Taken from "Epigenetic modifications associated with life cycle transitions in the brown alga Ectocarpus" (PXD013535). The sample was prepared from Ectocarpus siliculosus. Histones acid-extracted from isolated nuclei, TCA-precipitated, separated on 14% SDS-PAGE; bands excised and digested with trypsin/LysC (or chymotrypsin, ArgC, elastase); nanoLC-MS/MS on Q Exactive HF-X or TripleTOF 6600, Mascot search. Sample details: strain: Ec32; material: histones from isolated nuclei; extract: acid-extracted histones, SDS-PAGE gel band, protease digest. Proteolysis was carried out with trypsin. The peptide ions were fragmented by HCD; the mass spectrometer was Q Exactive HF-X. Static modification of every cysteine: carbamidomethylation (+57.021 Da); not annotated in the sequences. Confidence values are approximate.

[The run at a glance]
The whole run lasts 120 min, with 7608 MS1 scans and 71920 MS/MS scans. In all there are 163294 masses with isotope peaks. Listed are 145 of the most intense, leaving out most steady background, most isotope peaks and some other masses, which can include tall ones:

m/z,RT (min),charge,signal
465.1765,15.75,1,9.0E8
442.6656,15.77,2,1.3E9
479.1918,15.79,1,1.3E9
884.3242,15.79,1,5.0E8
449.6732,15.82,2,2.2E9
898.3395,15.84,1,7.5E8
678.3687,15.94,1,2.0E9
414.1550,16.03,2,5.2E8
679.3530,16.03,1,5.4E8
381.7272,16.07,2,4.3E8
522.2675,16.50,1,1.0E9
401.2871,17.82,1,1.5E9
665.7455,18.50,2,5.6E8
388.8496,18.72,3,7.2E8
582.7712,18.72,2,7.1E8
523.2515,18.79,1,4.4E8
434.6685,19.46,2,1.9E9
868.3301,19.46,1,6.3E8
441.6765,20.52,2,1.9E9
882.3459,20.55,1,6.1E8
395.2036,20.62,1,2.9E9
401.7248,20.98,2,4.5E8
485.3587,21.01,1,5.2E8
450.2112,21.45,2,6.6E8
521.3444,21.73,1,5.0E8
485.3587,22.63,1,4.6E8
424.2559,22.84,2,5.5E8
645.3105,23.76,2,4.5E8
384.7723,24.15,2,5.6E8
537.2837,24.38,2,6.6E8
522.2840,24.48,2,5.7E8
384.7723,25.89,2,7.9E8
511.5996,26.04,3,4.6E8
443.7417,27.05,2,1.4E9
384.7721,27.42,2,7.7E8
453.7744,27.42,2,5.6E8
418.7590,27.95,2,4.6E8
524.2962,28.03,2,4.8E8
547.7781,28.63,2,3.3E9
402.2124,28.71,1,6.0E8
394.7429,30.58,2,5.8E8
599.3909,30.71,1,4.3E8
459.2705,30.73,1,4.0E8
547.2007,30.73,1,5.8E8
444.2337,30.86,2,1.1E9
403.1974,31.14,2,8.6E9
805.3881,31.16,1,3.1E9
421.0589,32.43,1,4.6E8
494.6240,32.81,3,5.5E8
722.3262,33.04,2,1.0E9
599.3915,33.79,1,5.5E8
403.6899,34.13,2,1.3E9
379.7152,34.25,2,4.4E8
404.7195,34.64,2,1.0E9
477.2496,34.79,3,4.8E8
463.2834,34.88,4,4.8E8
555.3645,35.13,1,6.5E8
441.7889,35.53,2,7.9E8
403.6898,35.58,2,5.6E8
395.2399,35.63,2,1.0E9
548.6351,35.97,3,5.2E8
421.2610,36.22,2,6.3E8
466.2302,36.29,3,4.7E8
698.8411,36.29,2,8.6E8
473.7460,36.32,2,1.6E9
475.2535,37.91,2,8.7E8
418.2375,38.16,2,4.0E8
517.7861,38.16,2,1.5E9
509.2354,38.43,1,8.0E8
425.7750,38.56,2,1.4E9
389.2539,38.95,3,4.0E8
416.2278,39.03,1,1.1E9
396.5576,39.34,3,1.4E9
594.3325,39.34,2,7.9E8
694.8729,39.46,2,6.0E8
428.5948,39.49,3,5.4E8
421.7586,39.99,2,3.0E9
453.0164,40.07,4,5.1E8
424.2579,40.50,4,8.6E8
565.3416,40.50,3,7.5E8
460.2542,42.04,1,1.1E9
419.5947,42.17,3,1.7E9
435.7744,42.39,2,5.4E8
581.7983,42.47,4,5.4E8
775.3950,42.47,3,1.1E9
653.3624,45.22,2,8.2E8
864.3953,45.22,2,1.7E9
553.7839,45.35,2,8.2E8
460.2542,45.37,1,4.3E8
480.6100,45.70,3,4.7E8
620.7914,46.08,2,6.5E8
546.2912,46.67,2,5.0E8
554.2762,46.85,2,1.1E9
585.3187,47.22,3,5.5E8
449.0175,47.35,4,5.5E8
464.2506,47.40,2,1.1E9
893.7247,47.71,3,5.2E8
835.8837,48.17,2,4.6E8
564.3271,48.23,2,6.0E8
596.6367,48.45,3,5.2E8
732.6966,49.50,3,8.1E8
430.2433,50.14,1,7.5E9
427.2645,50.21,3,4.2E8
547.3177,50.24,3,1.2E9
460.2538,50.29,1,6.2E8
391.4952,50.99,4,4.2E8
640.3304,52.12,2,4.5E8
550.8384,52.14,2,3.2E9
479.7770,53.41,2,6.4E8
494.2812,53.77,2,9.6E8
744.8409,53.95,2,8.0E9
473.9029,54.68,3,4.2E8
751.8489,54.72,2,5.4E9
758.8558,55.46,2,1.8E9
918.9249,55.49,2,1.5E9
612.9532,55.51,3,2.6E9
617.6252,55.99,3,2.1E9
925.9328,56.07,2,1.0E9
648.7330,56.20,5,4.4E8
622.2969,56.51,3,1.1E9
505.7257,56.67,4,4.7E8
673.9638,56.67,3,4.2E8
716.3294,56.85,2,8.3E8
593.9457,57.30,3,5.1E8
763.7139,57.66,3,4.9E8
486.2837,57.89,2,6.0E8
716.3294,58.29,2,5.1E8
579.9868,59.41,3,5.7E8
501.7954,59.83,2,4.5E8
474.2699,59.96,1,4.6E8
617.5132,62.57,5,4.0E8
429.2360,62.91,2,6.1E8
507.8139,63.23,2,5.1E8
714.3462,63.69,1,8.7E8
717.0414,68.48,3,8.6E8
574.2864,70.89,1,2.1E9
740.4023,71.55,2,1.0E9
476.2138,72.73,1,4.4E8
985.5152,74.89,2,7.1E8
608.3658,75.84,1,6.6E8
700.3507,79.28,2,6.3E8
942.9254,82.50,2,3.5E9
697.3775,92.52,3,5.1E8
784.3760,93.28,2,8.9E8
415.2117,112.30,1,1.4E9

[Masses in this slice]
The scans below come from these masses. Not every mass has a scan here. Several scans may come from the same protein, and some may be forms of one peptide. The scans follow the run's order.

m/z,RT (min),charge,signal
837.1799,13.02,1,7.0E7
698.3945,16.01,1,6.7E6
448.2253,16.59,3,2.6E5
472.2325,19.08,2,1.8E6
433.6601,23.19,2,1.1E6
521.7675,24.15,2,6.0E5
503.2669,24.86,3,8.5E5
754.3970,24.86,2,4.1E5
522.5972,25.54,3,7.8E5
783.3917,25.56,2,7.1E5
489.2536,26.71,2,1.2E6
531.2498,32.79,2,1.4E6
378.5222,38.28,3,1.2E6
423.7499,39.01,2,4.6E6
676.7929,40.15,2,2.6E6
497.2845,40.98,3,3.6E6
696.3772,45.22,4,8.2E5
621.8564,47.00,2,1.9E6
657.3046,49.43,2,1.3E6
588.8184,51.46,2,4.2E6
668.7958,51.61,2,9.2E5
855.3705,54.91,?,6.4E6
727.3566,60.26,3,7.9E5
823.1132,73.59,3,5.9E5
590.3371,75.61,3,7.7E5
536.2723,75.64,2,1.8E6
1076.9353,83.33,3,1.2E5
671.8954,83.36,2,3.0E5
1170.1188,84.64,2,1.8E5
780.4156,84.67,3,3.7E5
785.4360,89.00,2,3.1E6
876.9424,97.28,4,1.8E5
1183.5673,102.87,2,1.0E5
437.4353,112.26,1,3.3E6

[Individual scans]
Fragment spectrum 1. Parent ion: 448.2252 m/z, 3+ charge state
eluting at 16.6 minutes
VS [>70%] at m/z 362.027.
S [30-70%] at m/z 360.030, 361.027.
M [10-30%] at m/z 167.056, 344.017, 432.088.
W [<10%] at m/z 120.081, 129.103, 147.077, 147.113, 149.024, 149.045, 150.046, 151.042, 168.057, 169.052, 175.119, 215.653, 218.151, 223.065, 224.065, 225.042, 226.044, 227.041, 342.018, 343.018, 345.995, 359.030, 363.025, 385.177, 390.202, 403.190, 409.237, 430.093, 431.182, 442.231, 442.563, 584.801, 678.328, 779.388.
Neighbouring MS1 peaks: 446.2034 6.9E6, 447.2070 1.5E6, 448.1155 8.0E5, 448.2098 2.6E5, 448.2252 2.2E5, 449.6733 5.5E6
Likeliest peptide: SSFNKPHNQQR - 90%
From: EF-hand domain-containing protein (Esi_0000_0293, D8LB75)
Ion assignments: immonium F 120.081, a2 147.077, y1 175.119, y6^2 390.202, y9^2 584.801, y6 779.388

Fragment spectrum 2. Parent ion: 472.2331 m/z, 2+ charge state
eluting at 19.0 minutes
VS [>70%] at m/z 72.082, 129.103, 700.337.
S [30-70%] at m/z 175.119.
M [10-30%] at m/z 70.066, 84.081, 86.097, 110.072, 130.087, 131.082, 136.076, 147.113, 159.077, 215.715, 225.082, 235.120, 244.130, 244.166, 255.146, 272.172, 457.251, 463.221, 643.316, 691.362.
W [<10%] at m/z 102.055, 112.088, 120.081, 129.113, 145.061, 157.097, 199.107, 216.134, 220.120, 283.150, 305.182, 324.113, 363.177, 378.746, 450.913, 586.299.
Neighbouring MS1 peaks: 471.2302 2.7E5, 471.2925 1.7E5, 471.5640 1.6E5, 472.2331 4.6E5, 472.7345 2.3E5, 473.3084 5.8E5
Likeliest peptide: SGVGGEGQPR - 99%
From: EF-hand domain-containing protein (Esi_0000_0293, D8LB75)
Ion assignments: immonium P 70.066, immonium V 72.082, immonium E 102.055, immonium R-17 112.088, int. GV-28 129.103, immonium R 129.113, b2 145.061, int. GV 157.097, y1 175.119, a3 216.134, b3 244.130, y2-17 255.146, y2 272.172, y4 457.251, y5 586.299, y6 643.316, y7 700.337

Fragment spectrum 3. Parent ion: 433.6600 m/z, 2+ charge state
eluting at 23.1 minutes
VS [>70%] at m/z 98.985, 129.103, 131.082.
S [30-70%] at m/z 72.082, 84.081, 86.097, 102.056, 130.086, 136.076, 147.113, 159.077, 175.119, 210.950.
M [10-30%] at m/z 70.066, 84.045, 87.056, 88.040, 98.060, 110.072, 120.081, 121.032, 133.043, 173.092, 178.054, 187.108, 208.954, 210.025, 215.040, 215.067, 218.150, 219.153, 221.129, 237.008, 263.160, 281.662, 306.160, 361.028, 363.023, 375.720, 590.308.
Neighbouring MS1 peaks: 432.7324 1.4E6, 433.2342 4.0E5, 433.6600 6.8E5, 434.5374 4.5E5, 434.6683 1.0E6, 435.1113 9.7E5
Likeliest peptide: no peptide assigned

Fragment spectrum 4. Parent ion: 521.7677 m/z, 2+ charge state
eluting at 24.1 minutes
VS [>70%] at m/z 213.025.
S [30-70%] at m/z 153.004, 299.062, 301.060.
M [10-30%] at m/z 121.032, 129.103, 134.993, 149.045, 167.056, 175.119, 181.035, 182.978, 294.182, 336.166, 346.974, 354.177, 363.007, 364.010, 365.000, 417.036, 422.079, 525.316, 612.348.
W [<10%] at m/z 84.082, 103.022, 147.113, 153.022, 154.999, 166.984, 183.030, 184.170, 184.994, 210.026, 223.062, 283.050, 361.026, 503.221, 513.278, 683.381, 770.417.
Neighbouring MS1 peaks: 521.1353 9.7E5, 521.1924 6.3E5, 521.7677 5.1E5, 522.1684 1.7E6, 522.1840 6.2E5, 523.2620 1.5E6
Likeliest peptide: GGASSASPPGVR - 90%
From: EF-hand domain-containing protein (Esi_0000_0293, D8LB75)
Ion assignments: y1 175.119, y5 525.316, y6 612.348, y7 683.381, y8 770.417

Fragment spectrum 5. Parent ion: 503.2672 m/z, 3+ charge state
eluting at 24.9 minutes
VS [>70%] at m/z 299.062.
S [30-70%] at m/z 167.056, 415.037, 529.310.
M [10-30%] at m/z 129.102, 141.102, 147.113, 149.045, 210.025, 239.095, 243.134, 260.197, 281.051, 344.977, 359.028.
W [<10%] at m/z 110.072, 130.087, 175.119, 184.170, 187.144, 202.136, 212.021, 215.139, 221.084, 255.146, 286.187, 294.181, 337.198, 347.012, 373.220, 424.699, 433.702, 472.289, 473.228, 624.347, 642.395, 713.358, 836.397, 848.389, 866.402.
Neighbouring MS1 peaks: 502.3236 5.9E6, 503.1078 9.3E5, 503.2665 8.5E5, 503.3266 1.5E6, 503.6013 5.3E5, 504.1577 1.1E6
Likeliest peptide: KAHPSDETLGVTPR - 90%
From: EF-hand domain-containing protein (Esi_0000_0293, D8LB75)
Ion assignments: immonium H 110.072, y1 175.119, y2-17 255.146, b3 337.198, y3 373.220, b8-18^2 424.699, b8^2 433.702, y4 472.289, y5 529.310, y6 642.395, b8-18 848.389, b8 866.402

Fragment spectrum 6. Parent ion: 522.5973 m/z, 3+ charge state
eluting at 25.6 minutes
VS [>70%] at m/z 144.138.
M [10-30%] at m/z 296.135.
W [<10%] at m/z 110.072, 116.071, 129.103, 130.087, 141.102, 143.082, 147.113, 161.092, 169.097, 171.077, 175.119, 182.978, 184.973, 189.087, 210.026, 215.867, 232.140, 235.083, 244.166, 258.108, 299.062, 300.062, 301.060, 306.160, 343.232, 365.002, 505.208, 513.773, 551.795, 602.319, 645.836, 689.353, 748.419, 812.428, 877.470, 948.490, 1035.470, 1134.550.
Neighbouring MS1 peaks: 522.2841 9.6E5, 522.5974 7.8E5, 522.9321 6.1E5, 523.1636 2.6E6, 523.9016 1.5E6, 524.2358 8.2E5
Likeliest peptide: STSSTSSGGSRLDVPK - 90%
From: EF-hand domain-containing protein (Esi_0000_0293, D8LB75)
Ion assignments: y1-18 129.103, y1-17 130.087, y1 147.113, a2 161.092, b2-18 171.077, b2 189.087, y2 244.166, b3-18 258.108, y3 343.232, y11^2 551.795, y12^2 602.319, y13^2 645.836, y14^2 689.353

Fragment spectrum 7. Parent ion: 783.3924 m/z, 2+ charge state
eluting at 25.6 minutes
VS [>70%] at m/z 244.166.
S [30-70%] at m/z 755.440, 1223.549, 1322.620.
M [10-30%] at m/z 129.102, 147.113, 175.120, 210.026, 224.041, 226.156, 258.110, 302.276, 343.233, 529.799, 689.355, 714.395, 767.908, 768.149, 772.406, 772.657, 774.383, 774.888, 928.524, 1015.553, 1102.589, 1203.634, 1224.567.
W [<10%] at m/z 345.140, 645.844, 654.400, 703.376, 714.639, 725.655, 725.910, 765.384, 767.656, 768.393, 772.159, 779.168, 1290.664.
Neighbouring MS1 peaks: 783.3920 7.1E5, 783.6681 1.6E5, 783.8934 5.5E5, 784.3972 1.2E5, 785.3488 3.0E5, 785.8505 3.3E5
Same neutral mass as scan 6, in a different charge state and at about the same time. The peaks in common include that scan's y1, y2, y3, y13^2 and y14^2.
Likeliest peptide: STSSTSSGGSRLDVPK - 99%
From: EF-hand domain-containing protein (Esi_0000_0293, D8LB75)
Ion assignments: y1-18 129.102, y1 147.113, y2-18 226.156, y2 244.166, b3-18 258.110, y3 343.233, b4-18 345.140, y13^2 645.844, y14^2 689.355, prec-18^2 774.383, prec-17^2 774.888, y9 928.524, y10 1015.553, y11 1102.589, y12 1203.634, b13 1223.549, y13 1290.664, b14 1322.620

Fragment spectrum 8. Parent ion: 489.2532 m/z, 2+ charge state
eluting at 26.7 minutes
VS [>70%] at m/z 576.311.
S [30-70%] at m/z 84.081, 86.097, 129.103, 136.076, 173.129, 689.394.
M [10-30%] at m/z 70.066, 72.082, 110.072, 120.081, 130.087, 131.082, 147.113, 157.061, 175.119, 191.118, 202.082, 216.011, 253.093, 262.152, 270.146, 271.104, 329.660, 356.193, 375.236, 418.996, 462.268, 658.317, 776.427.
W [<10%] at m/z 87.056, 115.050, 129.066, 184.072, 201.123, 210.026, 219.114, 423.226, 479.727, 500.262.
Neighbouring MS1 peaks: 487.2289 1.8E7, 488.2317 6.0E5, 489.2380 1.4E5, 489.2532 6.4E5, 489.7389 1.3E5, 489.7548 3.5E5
Likeliest peptide: GGSSINSLSR - 99%
From: EF-hand domain-containing protein (Esi_0000_0293, D8LB75)
Ion assignments: immonium L/I 86.097, a2 87.056, b2 115.050, int. SI-28 173.129, y1 175.119, b3-18 184.072, int. SI 201.123, b3 202.082, y2 262.152, b4-18 271.104, y3 375.236, y8-18^2 423.226, y4 462.268, y5 576.311, y6 689.394, y7 776.427

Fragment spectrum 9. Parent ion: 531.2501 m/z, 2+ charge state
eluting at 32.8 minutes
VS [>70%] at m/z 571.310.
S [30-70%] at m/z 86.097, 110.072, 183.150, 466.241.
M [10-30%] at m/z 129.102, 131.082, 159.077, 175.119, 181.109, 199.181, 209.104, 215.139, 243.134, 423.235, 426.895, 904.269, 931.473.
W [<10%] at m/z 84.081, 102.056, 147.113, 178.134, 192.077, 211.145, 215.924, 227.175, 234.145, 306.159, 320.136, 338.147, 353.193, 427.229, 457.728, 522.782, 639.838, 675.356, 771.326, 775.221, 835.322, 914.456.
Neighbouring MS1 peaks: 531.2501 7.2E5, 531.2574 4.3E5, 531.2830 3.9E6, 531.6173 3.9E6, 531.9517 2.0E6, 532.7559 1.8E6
Likeliest peptide: none found

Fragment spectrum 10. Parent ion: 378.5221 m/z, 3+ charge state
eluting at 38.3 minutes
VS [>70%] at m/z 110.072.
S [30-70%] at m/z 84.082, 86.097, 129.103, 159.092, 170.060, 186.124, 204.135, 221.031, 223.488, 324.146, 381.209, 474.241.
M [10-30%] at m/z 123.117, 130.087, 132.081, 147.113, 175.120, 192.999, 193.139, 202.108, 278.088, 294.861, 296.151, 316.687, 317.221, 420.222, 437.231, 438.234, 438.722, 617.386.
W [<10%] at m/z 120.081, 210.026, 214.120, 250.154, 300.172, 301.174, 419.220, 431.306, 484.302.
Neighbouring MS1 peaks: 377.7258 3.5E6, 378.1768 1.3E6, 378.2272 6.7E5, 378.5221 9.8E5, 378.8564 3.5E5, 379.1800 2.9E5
Likeliest peptide: WADEMGLRR - 98%
From: EF-hand domain-containing protein (Esi_0000_0293, D8LB75)
Ion assignments: immonium L/I 86.097, immonium W 159.092, y1 175.120, y5^2 316.687, y6^2 381.209, y7^2 438.722, y8^2 474.241, y4-17 484.302

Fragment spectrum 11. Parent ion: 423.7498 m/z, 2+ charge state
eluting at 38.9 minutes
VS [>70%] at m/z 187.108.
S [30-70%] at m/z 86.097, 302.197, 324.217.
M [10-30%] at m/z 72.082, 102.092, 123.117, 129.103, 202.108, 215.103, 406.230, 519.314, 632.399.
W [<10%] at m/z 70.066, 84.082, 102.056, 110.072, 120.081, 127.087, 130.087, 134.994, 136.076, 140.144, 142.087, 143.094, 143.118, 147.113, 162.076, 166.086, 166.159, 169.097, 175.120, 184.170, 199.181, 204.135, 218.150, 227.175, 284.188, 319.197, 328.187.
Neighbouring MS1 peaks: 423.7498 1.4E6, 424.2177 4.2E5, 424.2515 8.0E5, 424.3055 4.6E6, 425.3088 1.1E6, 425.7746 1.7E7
Likeliest peptide: DVLISTAK - 98%
From: CHCH domain-containing protein (Esi_0307_0004, D7FWJ7)
Ion assignments: immonium V 72.082, immonium K-17 84.082, immonium L/I 86.097, y1-18 129.103, y1-17 130.087, y1 147.113, a2 187.108, int. LI-28 199.181, b2 215.103, y2 218.150, int. LI 227.175, y3 319.197, b3 328.187, y4 406.230, y5 519.314, y6 632.399

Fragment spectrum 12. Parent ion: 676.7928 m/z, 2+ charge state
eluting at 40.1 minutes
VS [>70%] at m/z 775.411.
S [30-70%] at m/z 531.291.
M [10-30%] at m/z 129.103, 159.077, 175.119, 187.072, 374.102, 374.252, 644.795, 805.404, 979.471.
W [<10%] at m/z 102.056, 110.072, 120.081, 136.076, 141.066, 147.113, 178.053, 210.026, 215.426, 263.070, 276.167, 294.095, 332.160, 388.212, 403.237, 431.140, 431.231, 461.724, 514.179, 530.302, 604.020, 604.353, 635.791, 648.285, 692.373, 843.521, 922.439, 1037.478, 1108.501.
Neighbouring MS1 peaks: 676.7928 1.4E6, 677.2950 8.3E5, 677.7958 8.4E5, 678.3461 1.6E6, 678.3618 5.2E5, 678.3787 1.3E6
Likeliest peptide: GEEDM[+15.9949]PFPSATR - 99%
From: CHCH domain-containing protein (Esi_0307_0004, D7FWJ7)
Ion assignments: immonium E 102.056, immonium F 120.081, a2 159.077, y1 175.119, b2 187.072, int. DM[+15.9949] 263.070, y2 276.167, int. FPS 332.160, y7^2 388.212, b4 431.140, y8^2 461.724, b5-64 514.179, y5 531.291, prec-64^2 644.795, y11^2 648.285, y7 775.411, y8 922.439, y9 1037.478

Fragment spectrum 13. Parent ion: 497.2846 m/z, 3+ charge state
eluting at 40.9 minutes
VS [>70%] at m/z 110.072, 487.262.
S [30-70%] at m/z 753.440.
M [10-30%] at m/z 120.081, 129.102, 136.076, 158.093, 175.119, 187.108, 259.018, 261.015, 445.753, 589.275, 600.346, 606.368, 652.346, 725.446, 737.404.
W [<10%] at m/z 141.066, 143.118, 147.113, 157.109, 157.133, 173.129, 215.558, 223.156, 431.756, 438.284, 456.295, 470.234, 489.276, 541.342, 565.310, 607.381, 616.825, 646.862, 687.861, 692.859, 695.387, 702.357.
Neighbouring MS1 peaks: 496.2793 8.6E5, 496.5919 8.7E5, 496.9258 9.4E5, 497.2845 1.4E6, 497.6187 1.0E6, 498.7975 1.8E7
Likeliest peptide: RPIAPAFHIPSQR - 99%
From: Uncharacterized protein (Esi_0395_0011, D7G068)
Ion assignments: immonium H 110.072, immonium F 120.081, y1-18 157.109, y1-17 158.093, y1 175.119, b4 438.284, b8^2 445.753, y4-17 470.234, y4 487.262, y5 600.346, b6 606.368, a7 725.446, y6 737.404, b7 753.440

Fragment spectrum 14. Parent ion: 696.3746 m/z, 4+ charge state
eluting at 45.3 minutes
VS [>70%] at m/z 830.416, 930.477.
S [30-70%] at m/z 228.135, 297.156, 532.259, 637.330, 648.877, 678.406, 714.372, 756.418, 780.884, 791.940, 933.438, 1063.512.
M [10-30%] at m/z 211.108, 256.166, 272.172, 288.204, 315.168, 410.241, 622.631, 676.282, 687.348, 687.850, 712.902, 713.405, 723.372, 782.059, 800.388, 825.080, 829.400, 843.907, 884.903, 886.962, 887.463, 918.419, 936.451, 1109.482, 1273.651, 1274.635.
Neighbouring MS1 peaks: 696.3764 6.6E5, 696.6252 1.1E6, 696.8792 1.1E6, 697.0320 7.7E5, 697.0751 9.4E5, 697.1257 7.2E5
Likeliest peptide: IAAISSAGTTAANAASGAGGGAGGIEVAKKPR - 60%
From: EF-hand domain-containing protein (Esi_0000_0293, D8LB75), if the peptide is right
Ion assignments: b3 256.166, y2 272.172, y14^2 648.877, y16^2 712.902, y16^2 13C 713.405, y17^2 756.418, y18^2 791.940

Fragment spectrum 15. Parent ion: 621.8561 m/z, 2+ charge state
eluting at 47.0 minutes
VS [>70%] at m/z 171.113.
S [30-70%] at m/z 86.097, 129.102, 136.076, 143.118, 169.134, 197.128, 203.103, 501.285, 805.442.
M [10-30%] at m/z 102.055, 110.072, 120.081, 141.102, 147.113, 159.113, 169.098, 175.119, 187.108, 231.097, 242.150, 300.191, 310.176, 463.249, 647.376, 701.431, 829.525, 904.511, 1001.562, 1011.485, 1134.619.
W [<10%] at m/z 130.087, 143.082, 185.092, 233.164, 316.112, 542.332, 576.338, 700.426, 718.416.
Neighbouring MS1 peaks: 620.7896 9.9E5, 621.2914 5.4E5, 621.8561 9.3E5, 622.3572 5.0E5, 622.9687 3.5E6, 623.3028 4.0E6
Likeliest peptide: VAAPVSAALGATSK - 99%
From: EF-hand domain-containing protein (Esi_0000_0293, D8LB75)
Ion assignments: immonium L/I 86.097, y1-18 129.102, y1-17 130.087, int. AP-28 141.102, int. AA 143.082, a2 143.118, y1 147.113, int. VS-28 159.113, int. AP 169.098, int. PV-28 169.134, b2 171.113, int. VS 187.108, int. PV 197.128, b3 242.150, y5 463.249, y11^2 501.285, y6 576.338, y7 647.376, y8 718.416, y9 805.442, y10 904.511, y11 1001.562

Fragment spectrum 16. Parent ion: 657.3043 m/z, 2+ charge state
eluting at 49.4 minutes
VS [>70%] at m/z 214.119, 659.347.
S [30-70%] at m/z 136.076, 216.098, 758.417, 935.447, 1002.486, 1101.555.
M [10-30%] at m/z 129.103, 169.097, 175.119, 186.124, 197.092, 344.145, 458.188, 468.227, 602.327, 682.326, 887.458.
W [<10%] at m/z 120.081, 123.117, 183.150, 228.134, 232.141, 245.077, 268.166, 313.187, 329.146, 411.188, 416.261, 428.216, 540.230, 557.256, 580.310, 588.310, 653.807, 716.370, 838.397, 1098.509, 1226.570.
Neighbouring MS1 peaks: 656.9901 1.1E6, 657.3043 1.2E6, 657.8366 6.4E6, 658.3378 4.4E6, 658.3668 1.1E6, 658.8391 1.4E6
Likeliest peptide: TNYPEEYLER - 99%
From: EF-hand domain-containing protein (Esi_0000_0293, D8LB75)
Ion assignments: immonium Y 136.076, y1 175.119, b2 216.098, y6-17^2 411.188, y7^2 468.227, y4 580.310, y6 838.397, y7 935.447, y8 1098.509

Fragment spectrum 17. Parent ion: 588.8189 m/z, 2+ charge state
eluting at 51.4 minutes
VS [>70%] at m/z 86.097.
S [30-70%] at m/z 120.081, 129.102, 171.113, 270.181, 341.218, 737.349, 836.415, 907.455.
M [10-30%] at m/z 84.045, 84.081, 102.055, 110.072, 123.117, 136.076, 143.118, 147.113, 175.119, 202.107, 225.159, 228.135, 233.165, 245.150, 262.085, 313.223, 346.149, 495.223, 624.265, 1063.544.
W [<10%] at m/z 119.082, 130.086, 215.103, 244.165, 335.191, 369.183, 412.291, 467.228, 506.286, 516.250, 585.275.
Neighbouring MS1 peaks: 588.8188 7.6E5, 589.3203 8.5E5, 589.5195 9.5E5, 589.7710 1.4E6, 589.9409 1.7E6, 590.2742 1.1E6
Likeliest peptide: LGVAVLECTSK - 99%
From: CHCH domain-containing protein (Esi_0307_0004, D7FWJ7)
Ion assignments: immonium E-18 84.045, immonium K-17 84.081, immonium L/I 86.097, immonium E 102.055, y1-18 129.102, y1-17 130.086, a2 143.118, y1 147.113, b2 171.113, int. GVA 228.135, int. CT 262.085, b3 270.181, a4 313.223, y3 335.191, b4 341.218, y4 495.223, y5 624.265, y6 737.349, y7 836.415, y8 907.455, y10 1063.544

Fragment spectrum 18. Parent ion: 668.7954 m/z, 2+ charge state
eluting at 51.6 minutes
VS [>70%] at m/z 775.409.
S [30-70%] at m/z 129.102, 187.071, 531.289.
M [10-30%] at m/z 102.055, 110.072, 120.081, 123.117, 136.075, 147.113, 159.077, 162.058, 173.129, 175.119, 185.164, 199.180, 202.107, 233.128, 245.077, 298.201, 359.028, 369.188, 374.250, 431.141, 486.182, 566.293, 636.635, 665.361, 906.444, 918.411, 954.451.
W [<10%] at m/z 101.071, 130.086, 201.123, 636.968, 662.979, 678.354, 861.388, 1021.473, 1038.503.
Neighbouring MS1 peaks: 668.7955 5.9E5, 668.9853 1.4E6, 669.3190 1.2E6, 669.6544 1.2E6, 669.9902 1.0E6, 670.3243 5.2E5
Against scan 12, this peptide measures about 15.99 Da lighter. The peaks in common include that scan's b2, b4, y1, y5 and y7. Moved by the same mass: scan 12's y8 to 906.444, y9 to 1021.473.
Likeliest peptide: GEEDMPFPSATR - 99%
From: CHCH domain-containing protein (Esi_0307_0004, D7FWJ7)
Ion assignments: immonium E 102.055, immonium F 120.081, a2 159.077, y1 175.119, b2 187.071, b4 431.141, y5 531.289, y6 678.354, y7 775.409, y8 906.444, y9 1021.473

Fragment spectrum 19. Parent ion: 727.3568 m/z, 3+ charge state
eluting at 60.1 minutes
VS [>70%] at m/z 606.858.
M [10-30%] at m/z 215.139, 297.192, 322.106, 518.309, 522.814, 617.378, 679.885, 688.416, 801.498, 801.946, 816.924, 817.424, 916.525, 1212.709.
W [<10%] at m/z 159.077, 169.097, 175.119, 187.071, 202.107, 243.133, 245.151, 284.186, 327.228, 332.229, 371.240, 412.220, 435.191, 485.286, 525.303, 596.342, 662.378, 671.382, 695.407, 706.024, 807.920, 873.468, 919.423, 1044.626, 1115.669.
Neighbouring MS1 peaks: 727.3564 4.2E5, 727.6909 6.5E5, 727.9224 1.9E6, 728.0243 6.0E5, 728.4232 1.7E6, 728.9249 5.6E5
Likeliest peptide: GEEDM[+15.9949]PFPSATRDVLISTAK - 60%
From: CHCH domain-containing protein (Esi_0307_0004, D7FWJ7), if the peptide is right
Ion assignments: a2 159.077, b2 187.071, y13-17^2 671.382, y13^2 679.885, prec-64^3 706.024, y15^2 801.946
Apparently also in the isolation window: LEPAKDLAVFPVR, charge 2, m/z 727.92; its peaks: y1 175.119, b2 243.133, y3 371.240, y4 518.309, y5 617.378, y6 688.416, y7 801.498, y8 916.525, y9 1044.626, y11 1212.709

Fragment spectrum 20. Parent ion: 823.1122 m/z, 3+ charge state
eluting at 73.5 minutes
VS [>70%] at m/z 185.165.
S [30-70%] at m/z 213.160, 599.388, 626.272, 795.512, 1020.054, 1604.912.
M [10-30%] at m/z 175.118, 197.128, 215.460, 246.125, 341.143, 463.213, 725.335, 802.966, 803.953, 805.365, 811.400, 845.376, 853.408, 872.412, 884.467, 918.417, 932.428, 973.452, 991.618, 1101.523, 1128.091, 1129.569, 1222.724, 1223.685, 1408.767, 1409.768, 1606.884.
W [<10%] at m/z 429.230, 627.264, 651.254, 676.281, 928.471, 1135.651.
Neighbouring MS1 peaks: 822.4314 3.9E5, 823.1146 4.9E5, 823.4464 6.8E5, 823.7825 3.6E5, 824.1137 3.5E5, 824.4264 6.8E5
Likeliest peptide: LVTDPSSYPVWSSGPVPVPLNKK - 90%
From: Trehalose 6-phosphate synthase, family GT20 / Trehalose 6-phosphate phosphatase (TPS, D7FL73)
Ion assignments: a2 185.165, int. PV 197.128, b2 213.160, b4 429.230, y5 599.388, y7 795.512, y15^2 802.966, y9 991.618, y19^2 1020.054, y21^2 1128.091, y12 1222.724, y15 1604.912

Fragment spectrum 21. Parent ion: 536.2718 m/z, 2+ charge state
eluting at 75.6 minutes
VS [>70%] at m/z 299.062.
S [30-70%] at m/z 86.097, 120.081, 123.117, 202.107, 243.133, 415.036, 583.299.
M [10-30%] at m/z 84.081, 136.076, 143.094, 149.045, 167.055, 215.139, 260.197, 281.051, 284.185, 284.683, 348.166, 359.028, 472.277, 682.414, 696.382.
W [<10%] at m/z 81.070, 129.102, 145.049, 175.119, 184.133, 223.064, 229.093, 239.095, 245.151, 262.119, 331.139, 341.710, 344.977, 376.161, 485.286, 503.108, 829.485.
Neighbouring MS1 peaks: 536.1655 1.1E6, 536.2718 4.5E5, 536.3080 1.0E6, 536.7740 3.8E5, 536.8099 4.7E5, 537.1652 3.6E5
Likeliest peptide: GGGGFLGGFFR - 90%
From: Trehalose 6-phosphate synthase, family GT20 / Trehalose 6-phosphate phosphatase (TPS, D7FL73)
Ion assignments: immonium L/I 86.097, immonium F 120.081, y1 175.119, b4 229.093, int. GGF 262.119, a5 348.166, b5 376.161, y5 583.299, y6 696.382

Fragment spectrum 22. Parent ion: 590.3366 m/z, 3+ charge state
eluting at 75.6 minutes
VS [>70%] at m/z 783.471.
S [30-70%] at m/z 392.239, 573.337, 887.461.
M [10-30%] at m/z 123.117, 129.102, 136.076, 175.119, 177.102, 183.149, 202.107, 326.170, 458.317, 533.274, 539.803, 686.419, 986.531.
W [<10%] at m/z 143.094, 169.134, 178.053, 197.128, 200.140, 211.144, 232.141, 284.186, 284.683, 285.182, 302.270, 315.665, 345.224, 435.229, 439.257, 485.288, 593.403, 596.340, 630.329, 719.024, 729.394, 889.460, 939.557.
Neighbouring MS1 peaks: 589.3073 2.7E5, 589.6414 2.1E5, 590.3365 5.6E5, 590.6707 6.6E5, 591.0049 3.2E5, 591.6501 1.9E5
Likeliest peptide: AKGFEPVTGVPLDLLGR - 99%
From: EF-hand domain-containing protein (Esi_0000_0293, D8LB75)
Ion assignments: int. PV-28 169.134, y1 175.119, int. PL-28 183.149, int. PV 197.128, b2 200.140, int. PL 211.144, y2 232.141, b6^2 315.665, int. EPV 326.170, y3 345.224, y7^2 392.239, b9-18^2 435.229, int. PLDL 439.257, b5 533.274, y5 573.337, b6 630.329, y6 686.419, b7 729.394, y7 783.471, b9 887.461, y9 939.557, b10 986.531

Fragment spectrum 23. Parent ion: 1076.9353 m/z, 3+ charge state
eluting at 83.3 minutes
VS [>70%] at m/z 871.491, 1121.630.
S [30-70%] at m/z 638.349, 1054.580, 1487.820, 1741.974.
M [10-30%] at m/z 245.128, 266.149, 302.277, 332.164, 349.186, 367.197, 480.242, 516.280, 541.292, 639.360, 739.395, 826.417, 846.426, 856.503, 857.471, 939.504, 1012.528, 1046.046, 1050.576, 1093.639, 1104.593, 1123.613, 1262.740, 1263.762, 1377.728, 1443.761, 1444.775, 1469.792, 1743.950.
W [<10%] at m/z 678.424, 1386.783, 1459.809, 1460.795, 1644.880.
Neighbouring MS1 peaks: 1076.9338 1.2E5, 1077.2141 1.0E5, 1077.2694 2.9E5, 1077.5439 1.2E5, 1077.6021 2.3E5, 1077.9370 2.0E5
Likeliest peptide: IQRLPEELAAPPATPPAVDPLLLSTPPPAEK - 90%
From: EF-hand domain-containing protein (Esi_0000_0293, D8LB75)
Ion assignments: int. APP 266.149, int. PPAT 367.197, int. PPAVD 480.242, y5 541.292, y6 638.349, y7 739.395, y8 826.417, y17^2 871.491, y9 939.504, b9 1050.576, y21^2 1054.580, a10 1093.639, b10-17 1104.593, b10 1121.630, y12 1262.740, b13 1386.783, y14-17 1459.809, b14-18 1469.792, b14 1487.820, y17 1741.974

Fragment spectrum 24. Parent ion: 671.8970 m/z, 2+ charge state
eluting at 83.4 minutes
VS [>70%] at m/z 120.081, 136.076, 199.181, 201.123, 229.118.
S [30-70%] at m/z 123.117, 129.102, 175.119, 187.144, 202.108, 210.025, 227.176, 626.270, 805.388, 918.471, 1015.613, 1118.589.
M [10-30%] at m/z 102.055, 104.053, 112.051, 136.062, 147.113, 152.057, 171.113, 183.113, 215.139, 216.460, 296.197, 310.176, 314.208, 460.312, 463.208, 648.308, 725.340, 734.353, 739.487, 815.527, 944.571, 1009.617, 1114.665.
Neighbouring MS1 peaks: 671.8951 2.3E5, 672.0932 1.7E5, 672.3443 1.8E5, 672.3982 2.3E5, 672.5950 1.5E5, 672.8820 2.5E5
Likeliest peptide: EVVAEELITVLK - 99%
From: Uncharacterized protein (Esi_0233_0038, D7FSH1)
Ion assignments: a1 102.055, y1-18 129.102, y1 147.113, a2 201.123, b2 229.118, b3-18 310.176, y4 460.312, y7 815.527, y8 944.571, y9 1015.613, y10 1114.665
Apparently also in the isolation window: LISLIAIEEGMR, charge 2, m/z 672.88; its peaks: y1 175.119, b2 227.176, b3 314.208, y6 734.353, y7 805.388, y8 918.471, y10 1118.589

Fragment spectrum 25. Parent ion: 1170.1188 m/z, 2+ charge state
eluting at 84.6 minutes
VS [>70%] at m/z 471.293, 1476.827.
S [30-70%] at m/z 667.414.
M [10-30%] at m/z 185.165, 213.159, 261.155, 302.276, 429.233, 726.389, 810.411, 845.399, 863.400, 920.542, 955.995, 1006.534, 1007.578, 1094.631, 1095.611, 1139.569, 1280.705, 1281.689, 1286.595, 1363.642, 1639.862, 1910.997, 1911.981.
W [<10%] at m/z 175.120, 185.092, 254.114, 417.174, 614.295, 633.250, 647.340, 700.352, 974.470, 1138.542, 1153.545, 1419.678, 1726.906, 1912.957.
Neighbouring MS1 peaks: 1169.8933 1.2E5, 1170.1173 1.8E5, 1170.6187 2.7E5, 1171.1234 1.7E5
Compared with scan 20, the neutral mass is about 128.09 Da lighter. Shared peaks include that scan's b2 and b4. Shifted by that mass, divided by the ion's charge: that scan's y5 to 471.293 (y4 here), y7 to 667.414 (y6 here), y12 to 1094.631 (y11 here), y15 to 1476.827 (y14 here), y19^2 to 955.995 (y18^2 here).
Likeliest peptide: LVTDPSSYPVWSSGPVPVPLNK - 99%
From: Trehalose 6-phosphate synthase, family GT20 / Trehalose 6-phosphate phosphatase (TPS, D7FL73)
Ion assignments: int. PS 185.092, a2 185.165, b2 213.159, y2 261.155, b4 429.233, y4 471.293, int. PVWSSG 614.295, y6 667.414, b7 700.352, b8-18 845.399, b8 863.400, y9 920.542, y18^2 955.995, y10 1007.578, y11 1094.631, y12 1280.705, b13 1419.678, y14 1476.827, y15 1639.862, y16 1726.906, y18 1910.997

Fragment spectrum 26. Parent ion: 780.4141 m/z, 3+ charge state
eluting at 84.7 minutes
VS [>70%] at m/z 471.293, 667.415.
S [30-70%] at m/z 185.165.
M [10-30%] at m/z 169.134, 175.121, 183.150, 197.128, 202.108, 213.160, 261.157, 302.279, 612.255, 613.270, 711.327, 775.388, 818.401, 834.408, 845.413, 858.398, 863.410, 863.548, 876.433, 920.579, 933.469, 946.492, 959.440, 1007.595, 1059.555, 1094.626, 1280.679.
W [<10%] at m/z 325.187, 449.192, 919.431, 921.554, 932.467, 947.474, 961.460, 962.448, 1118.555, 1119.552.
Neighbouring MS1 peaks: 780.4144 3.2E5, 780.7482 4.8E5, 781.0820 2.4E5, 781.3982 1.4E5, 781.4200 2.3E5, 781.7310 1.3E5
The same neutral mass as scan 25, at another charge and at about the same time. The peaks in common include scan 25's b2, b8, y2, y4, y6, y10 and y11.
Likeliest peptide: LVTDPSSYPVWSSGPVPVPLNK - 90%
From: Trehalose 6-phosphate synthase, family GT20 / Trehalose 6-phosphate phosphatase (TPS, D7FL73)
Ion assignments: int. PV-28 169.134, a2 185.165, int. PV 197.128, b2 213.160, y2 261.157, int. PLN 325.187, y4 471.293, y6 667.415, b8-18 845.413, b8 863.410, y8 863.548, y10 1007.595, b10 1059.555, y11 1094.626

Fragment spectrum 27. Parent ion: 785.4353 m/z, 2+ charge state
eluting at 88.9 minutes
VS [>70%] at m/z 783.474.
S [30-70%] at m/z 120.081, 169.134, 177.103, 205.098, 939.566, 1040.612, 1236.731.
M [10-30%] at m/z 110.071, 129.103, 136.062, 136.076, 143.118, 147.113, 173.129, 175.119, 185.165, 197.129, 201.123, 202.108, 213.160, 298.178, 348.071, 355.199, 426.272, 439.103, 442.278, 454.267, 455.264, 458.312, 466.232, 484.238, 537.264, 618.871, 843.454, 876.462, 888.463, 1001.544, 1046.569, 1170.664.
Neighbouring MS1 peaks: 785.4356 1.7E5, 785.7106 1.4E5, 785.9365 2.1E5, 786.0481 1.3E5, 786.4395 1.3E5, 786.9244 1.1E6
Relative to scan 22, the neutral mass is about 199.13 Da lighter. Shared peaks include that scan's y1, y7 and y9.
Likeliest peptide: GFEPVTGVPLDLLGR - 99%
From: EF-hand domain-containing protein (Esi_0000_0293, D8LB75)
Ion assignments: immonium F 120.081, int. PV-28 169.134, int. VT-28 173.129, y1 175.119, a2 177.103, int. PV 197.129, int. VT 201.123, b2 205.098, int. PVT 298.178, int. PVTG 355.199, int. PVTGV 454.267, y4 458.312, y12^2 618.871, y7 783.474, y9 939.566, y10 1040.612, y12 1236.731

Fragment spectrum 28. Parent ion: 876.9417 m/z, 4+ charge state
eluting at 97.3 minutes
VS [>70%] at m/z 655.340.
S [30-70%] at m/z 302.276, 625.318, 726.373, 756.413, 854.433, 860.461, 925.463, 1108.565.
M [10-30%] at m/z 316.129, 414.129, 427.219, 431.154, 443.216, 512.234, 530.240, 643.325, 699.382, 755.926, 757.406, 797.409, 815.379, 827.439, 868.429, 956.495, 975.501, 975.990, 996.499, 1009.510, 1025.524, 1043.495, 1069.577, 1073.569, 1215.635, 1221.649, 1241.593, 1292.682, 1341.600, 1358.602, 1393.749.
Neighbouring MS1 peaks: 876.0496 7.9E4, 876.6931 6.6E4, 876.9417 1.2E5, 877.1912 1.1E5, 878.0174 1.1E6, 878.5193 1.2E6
Likeliest peptide: WEDISVDRELDPVTEPSAATAIVEDVLDKYK via the M+1 peak - 90%
From: Trehalose 6-phosphate synthase, family GT20 / Trehalose 6-phosphate phosphatase (TPS, D7FL73)
Ion assignments: b2 316.129, int. PVTE 427.219, b3 431.154, y16^2 860.461, y25^3 925.463, y18^2 975.501, y8 1009.510, y20^2 1073.569, y9 1108.565, y10 1221.649, y11 1292.682, b11-17 1341.600, b11 1358.602, y12 1393.749

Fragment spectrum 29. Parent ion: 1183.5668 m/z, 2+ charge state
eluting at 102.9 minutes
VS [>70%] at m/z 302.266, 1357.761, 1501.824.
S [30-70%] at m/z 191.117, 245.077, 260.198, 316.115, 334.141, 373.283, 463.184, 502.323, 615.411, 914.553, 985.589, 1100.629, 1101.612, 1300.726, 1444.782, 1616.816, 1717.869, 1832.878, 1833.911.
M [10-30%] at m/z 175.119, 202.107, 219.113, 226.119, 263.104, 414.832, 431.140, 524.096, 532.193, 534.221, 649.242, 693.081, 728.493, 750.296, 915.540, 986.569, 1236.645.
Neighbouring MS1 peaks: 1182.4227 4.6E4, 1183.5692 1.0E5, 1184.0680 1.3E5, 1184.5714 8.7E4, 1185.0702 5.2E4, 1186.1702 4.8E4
Likeliest peptide: AFDEADTDGSGSLDAGEILELLK - 99%
From: EF-hand domain-containing protein (Esi_0000_0293, D8LB75)
Ion assignments: a2 191.117, b2 219.113, int. DE 245.077, y2 260.198, int. FD 263.104, int. DEA 316.115, b3 334.141, y3 373.283, int. DEAD 431.140, b4 463.184, y4 502.323, b5 534.221, y5 615.411, b6 649.242, y6 728.493, b7 750.296, y8 914.553, y9 985.589, y10 1100.629, y12 1300.726, y13 1357.761, y14 1444.782, y15 1501.824, y16 1616.816, y17 1717.869

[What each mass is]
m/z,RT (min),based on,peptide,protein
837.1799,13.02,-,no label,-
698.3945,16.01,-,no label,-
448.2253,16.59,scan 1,SSFNKPHNQQR,EF-hand domain-containing protein (D8LB75)
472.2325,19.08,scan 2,SGVGGEGQPR,EF-hand domain-containing protein (D8LB75)
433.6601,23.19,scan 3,no label,-
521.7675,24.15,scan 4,GGASSASPPGVR,EF-hand domain-containing protein (D8LB75)
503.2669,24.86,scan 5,KAHPSDETLGVTPR,EF-hand domain-containing protein (D8LB75)
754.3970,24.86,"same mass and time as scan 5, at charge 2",KAHPSDETLGVTPR,EF-hand domain-containing protein (D8LB75)
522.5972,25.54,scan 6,STSSTSSGGSRLDVPK,EF-hand domain-containing protein (D8LB75)
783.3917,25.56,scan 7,STSSTSSGGSRLDVPK,EF-hand domain-containing protein (D8LB75)
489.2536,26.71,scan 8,GGSSINSLSR,EF-hand domain-containing protein (D8LB75)
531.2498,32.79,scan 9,no label,-
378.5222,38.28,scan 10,WADEMGLRR,EF-hand domain-containing protein (D8LB75)
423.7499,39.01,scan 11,DVLISTAK,CHCH domain-containing protein (D7FWJ7)
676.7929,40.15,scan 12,GEEDM[+15.9949]PFPSATR,CHCH domain-containing protein (D7FWJ7)
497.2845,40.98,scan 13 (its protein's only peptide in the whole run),RPIAPAFHIPSQR,Uncharacterized protein (D7G068) (rests on one peptide)
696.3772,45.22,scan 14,IAAISSAGTTAANAASGAGGGAGGIEVAKKPR (uncertain),"EF-hand domain-containing protein (D8LB75), if the peptide is right"
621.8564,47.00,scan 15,VAAPVSAALGATSK,EF-hand domain-containing protein (D8LB75)
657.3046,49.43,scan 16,TNYPEEYLER,EF-hand domain-containing protein (D8LB75)
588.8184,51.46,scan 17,LGVAVLECTSK,CHCH domain-containing protein (D7FWJ7)
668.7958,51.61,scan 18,GEEDMPFPSATR,CHCH domain-containing protein (D7FWJ7)
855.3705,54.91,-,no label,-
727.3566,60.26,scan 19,GEEDM[+15.9949]PFPSATRDVLISTAK (uncertain),"CHCH domain-containing protein (D7FWJ7), if the peptide is right"
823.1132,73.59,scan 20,LVTDPSSYPVWSSGPVPVPLNKK,TPS
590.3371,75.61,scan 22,AKGFEPVTGVPLDLLGR,EF-hand domain-containing protein (D8LB75)
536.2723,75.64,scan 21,GGGGFLGGFFR,TPS
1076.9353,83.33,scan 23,IQRLPEELAAPPATPPAVDPLLLSTPPPAEK,EF-hand domain-containing protein (D8LB75)
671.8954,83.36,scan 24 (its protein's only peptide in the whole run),EVVAEELITVLK,Uncharacterized protein (D7FSH1) (rests on one peptide)
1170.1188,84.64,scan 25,LVTDPSSYPVWSSGPVPVPLNK,TPS
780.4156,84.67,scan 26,LVTDPSSYPVWSSGPVPVPLNK,TPS
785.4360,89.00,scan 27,GFEPVTGVPLDLLGR,EF-hand domain-containing protein (D8LB75)
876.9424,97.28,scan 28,WEDISVDRELDPVTEPSAATAIVEDVLDKYK via the M+1 peak,TPS
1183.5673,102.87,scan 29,AFDEADTDGSGSLDAGEILELLK,EF-hand domain-containing protein (D8LB75)
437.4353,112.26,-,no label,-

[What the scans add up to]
- Scans 1, 2, 4, 5, 6, 7, 8, 10, 15, 16, 22, 23, 27 and 29: 13 peptides of EF-hand domain-containing protein (Esi_0000_0293, D8LB75). These scans cover residues 252-265, 287-297, 1307-1329, 1537-1567, 1588-1599, 1627-1636, 1642-1666, 1776-1785, 2229-2245, 2809-2822 and 2923-2932 of its 3009 residues. Scan 14 may belong here too.
- Scans 11, 12, 17 and 18: 3 peptides of CHCH domain-containing protein (Esi_0307_0004, D7FWJ7). These scans cover residues 2-21 and 50-60 of its 67 residues. Scan 19 may belong here too.
- Scans 20, 21, 25, 26 and 28: 4 peptides of Trehalose 6-phosphate synthase, family GT20 / Trehalose 6-phosphate phosphatase (TPS, D7FL73). These scans cover residues 54-76, 92-122 and 125-135 of its 1220 residues.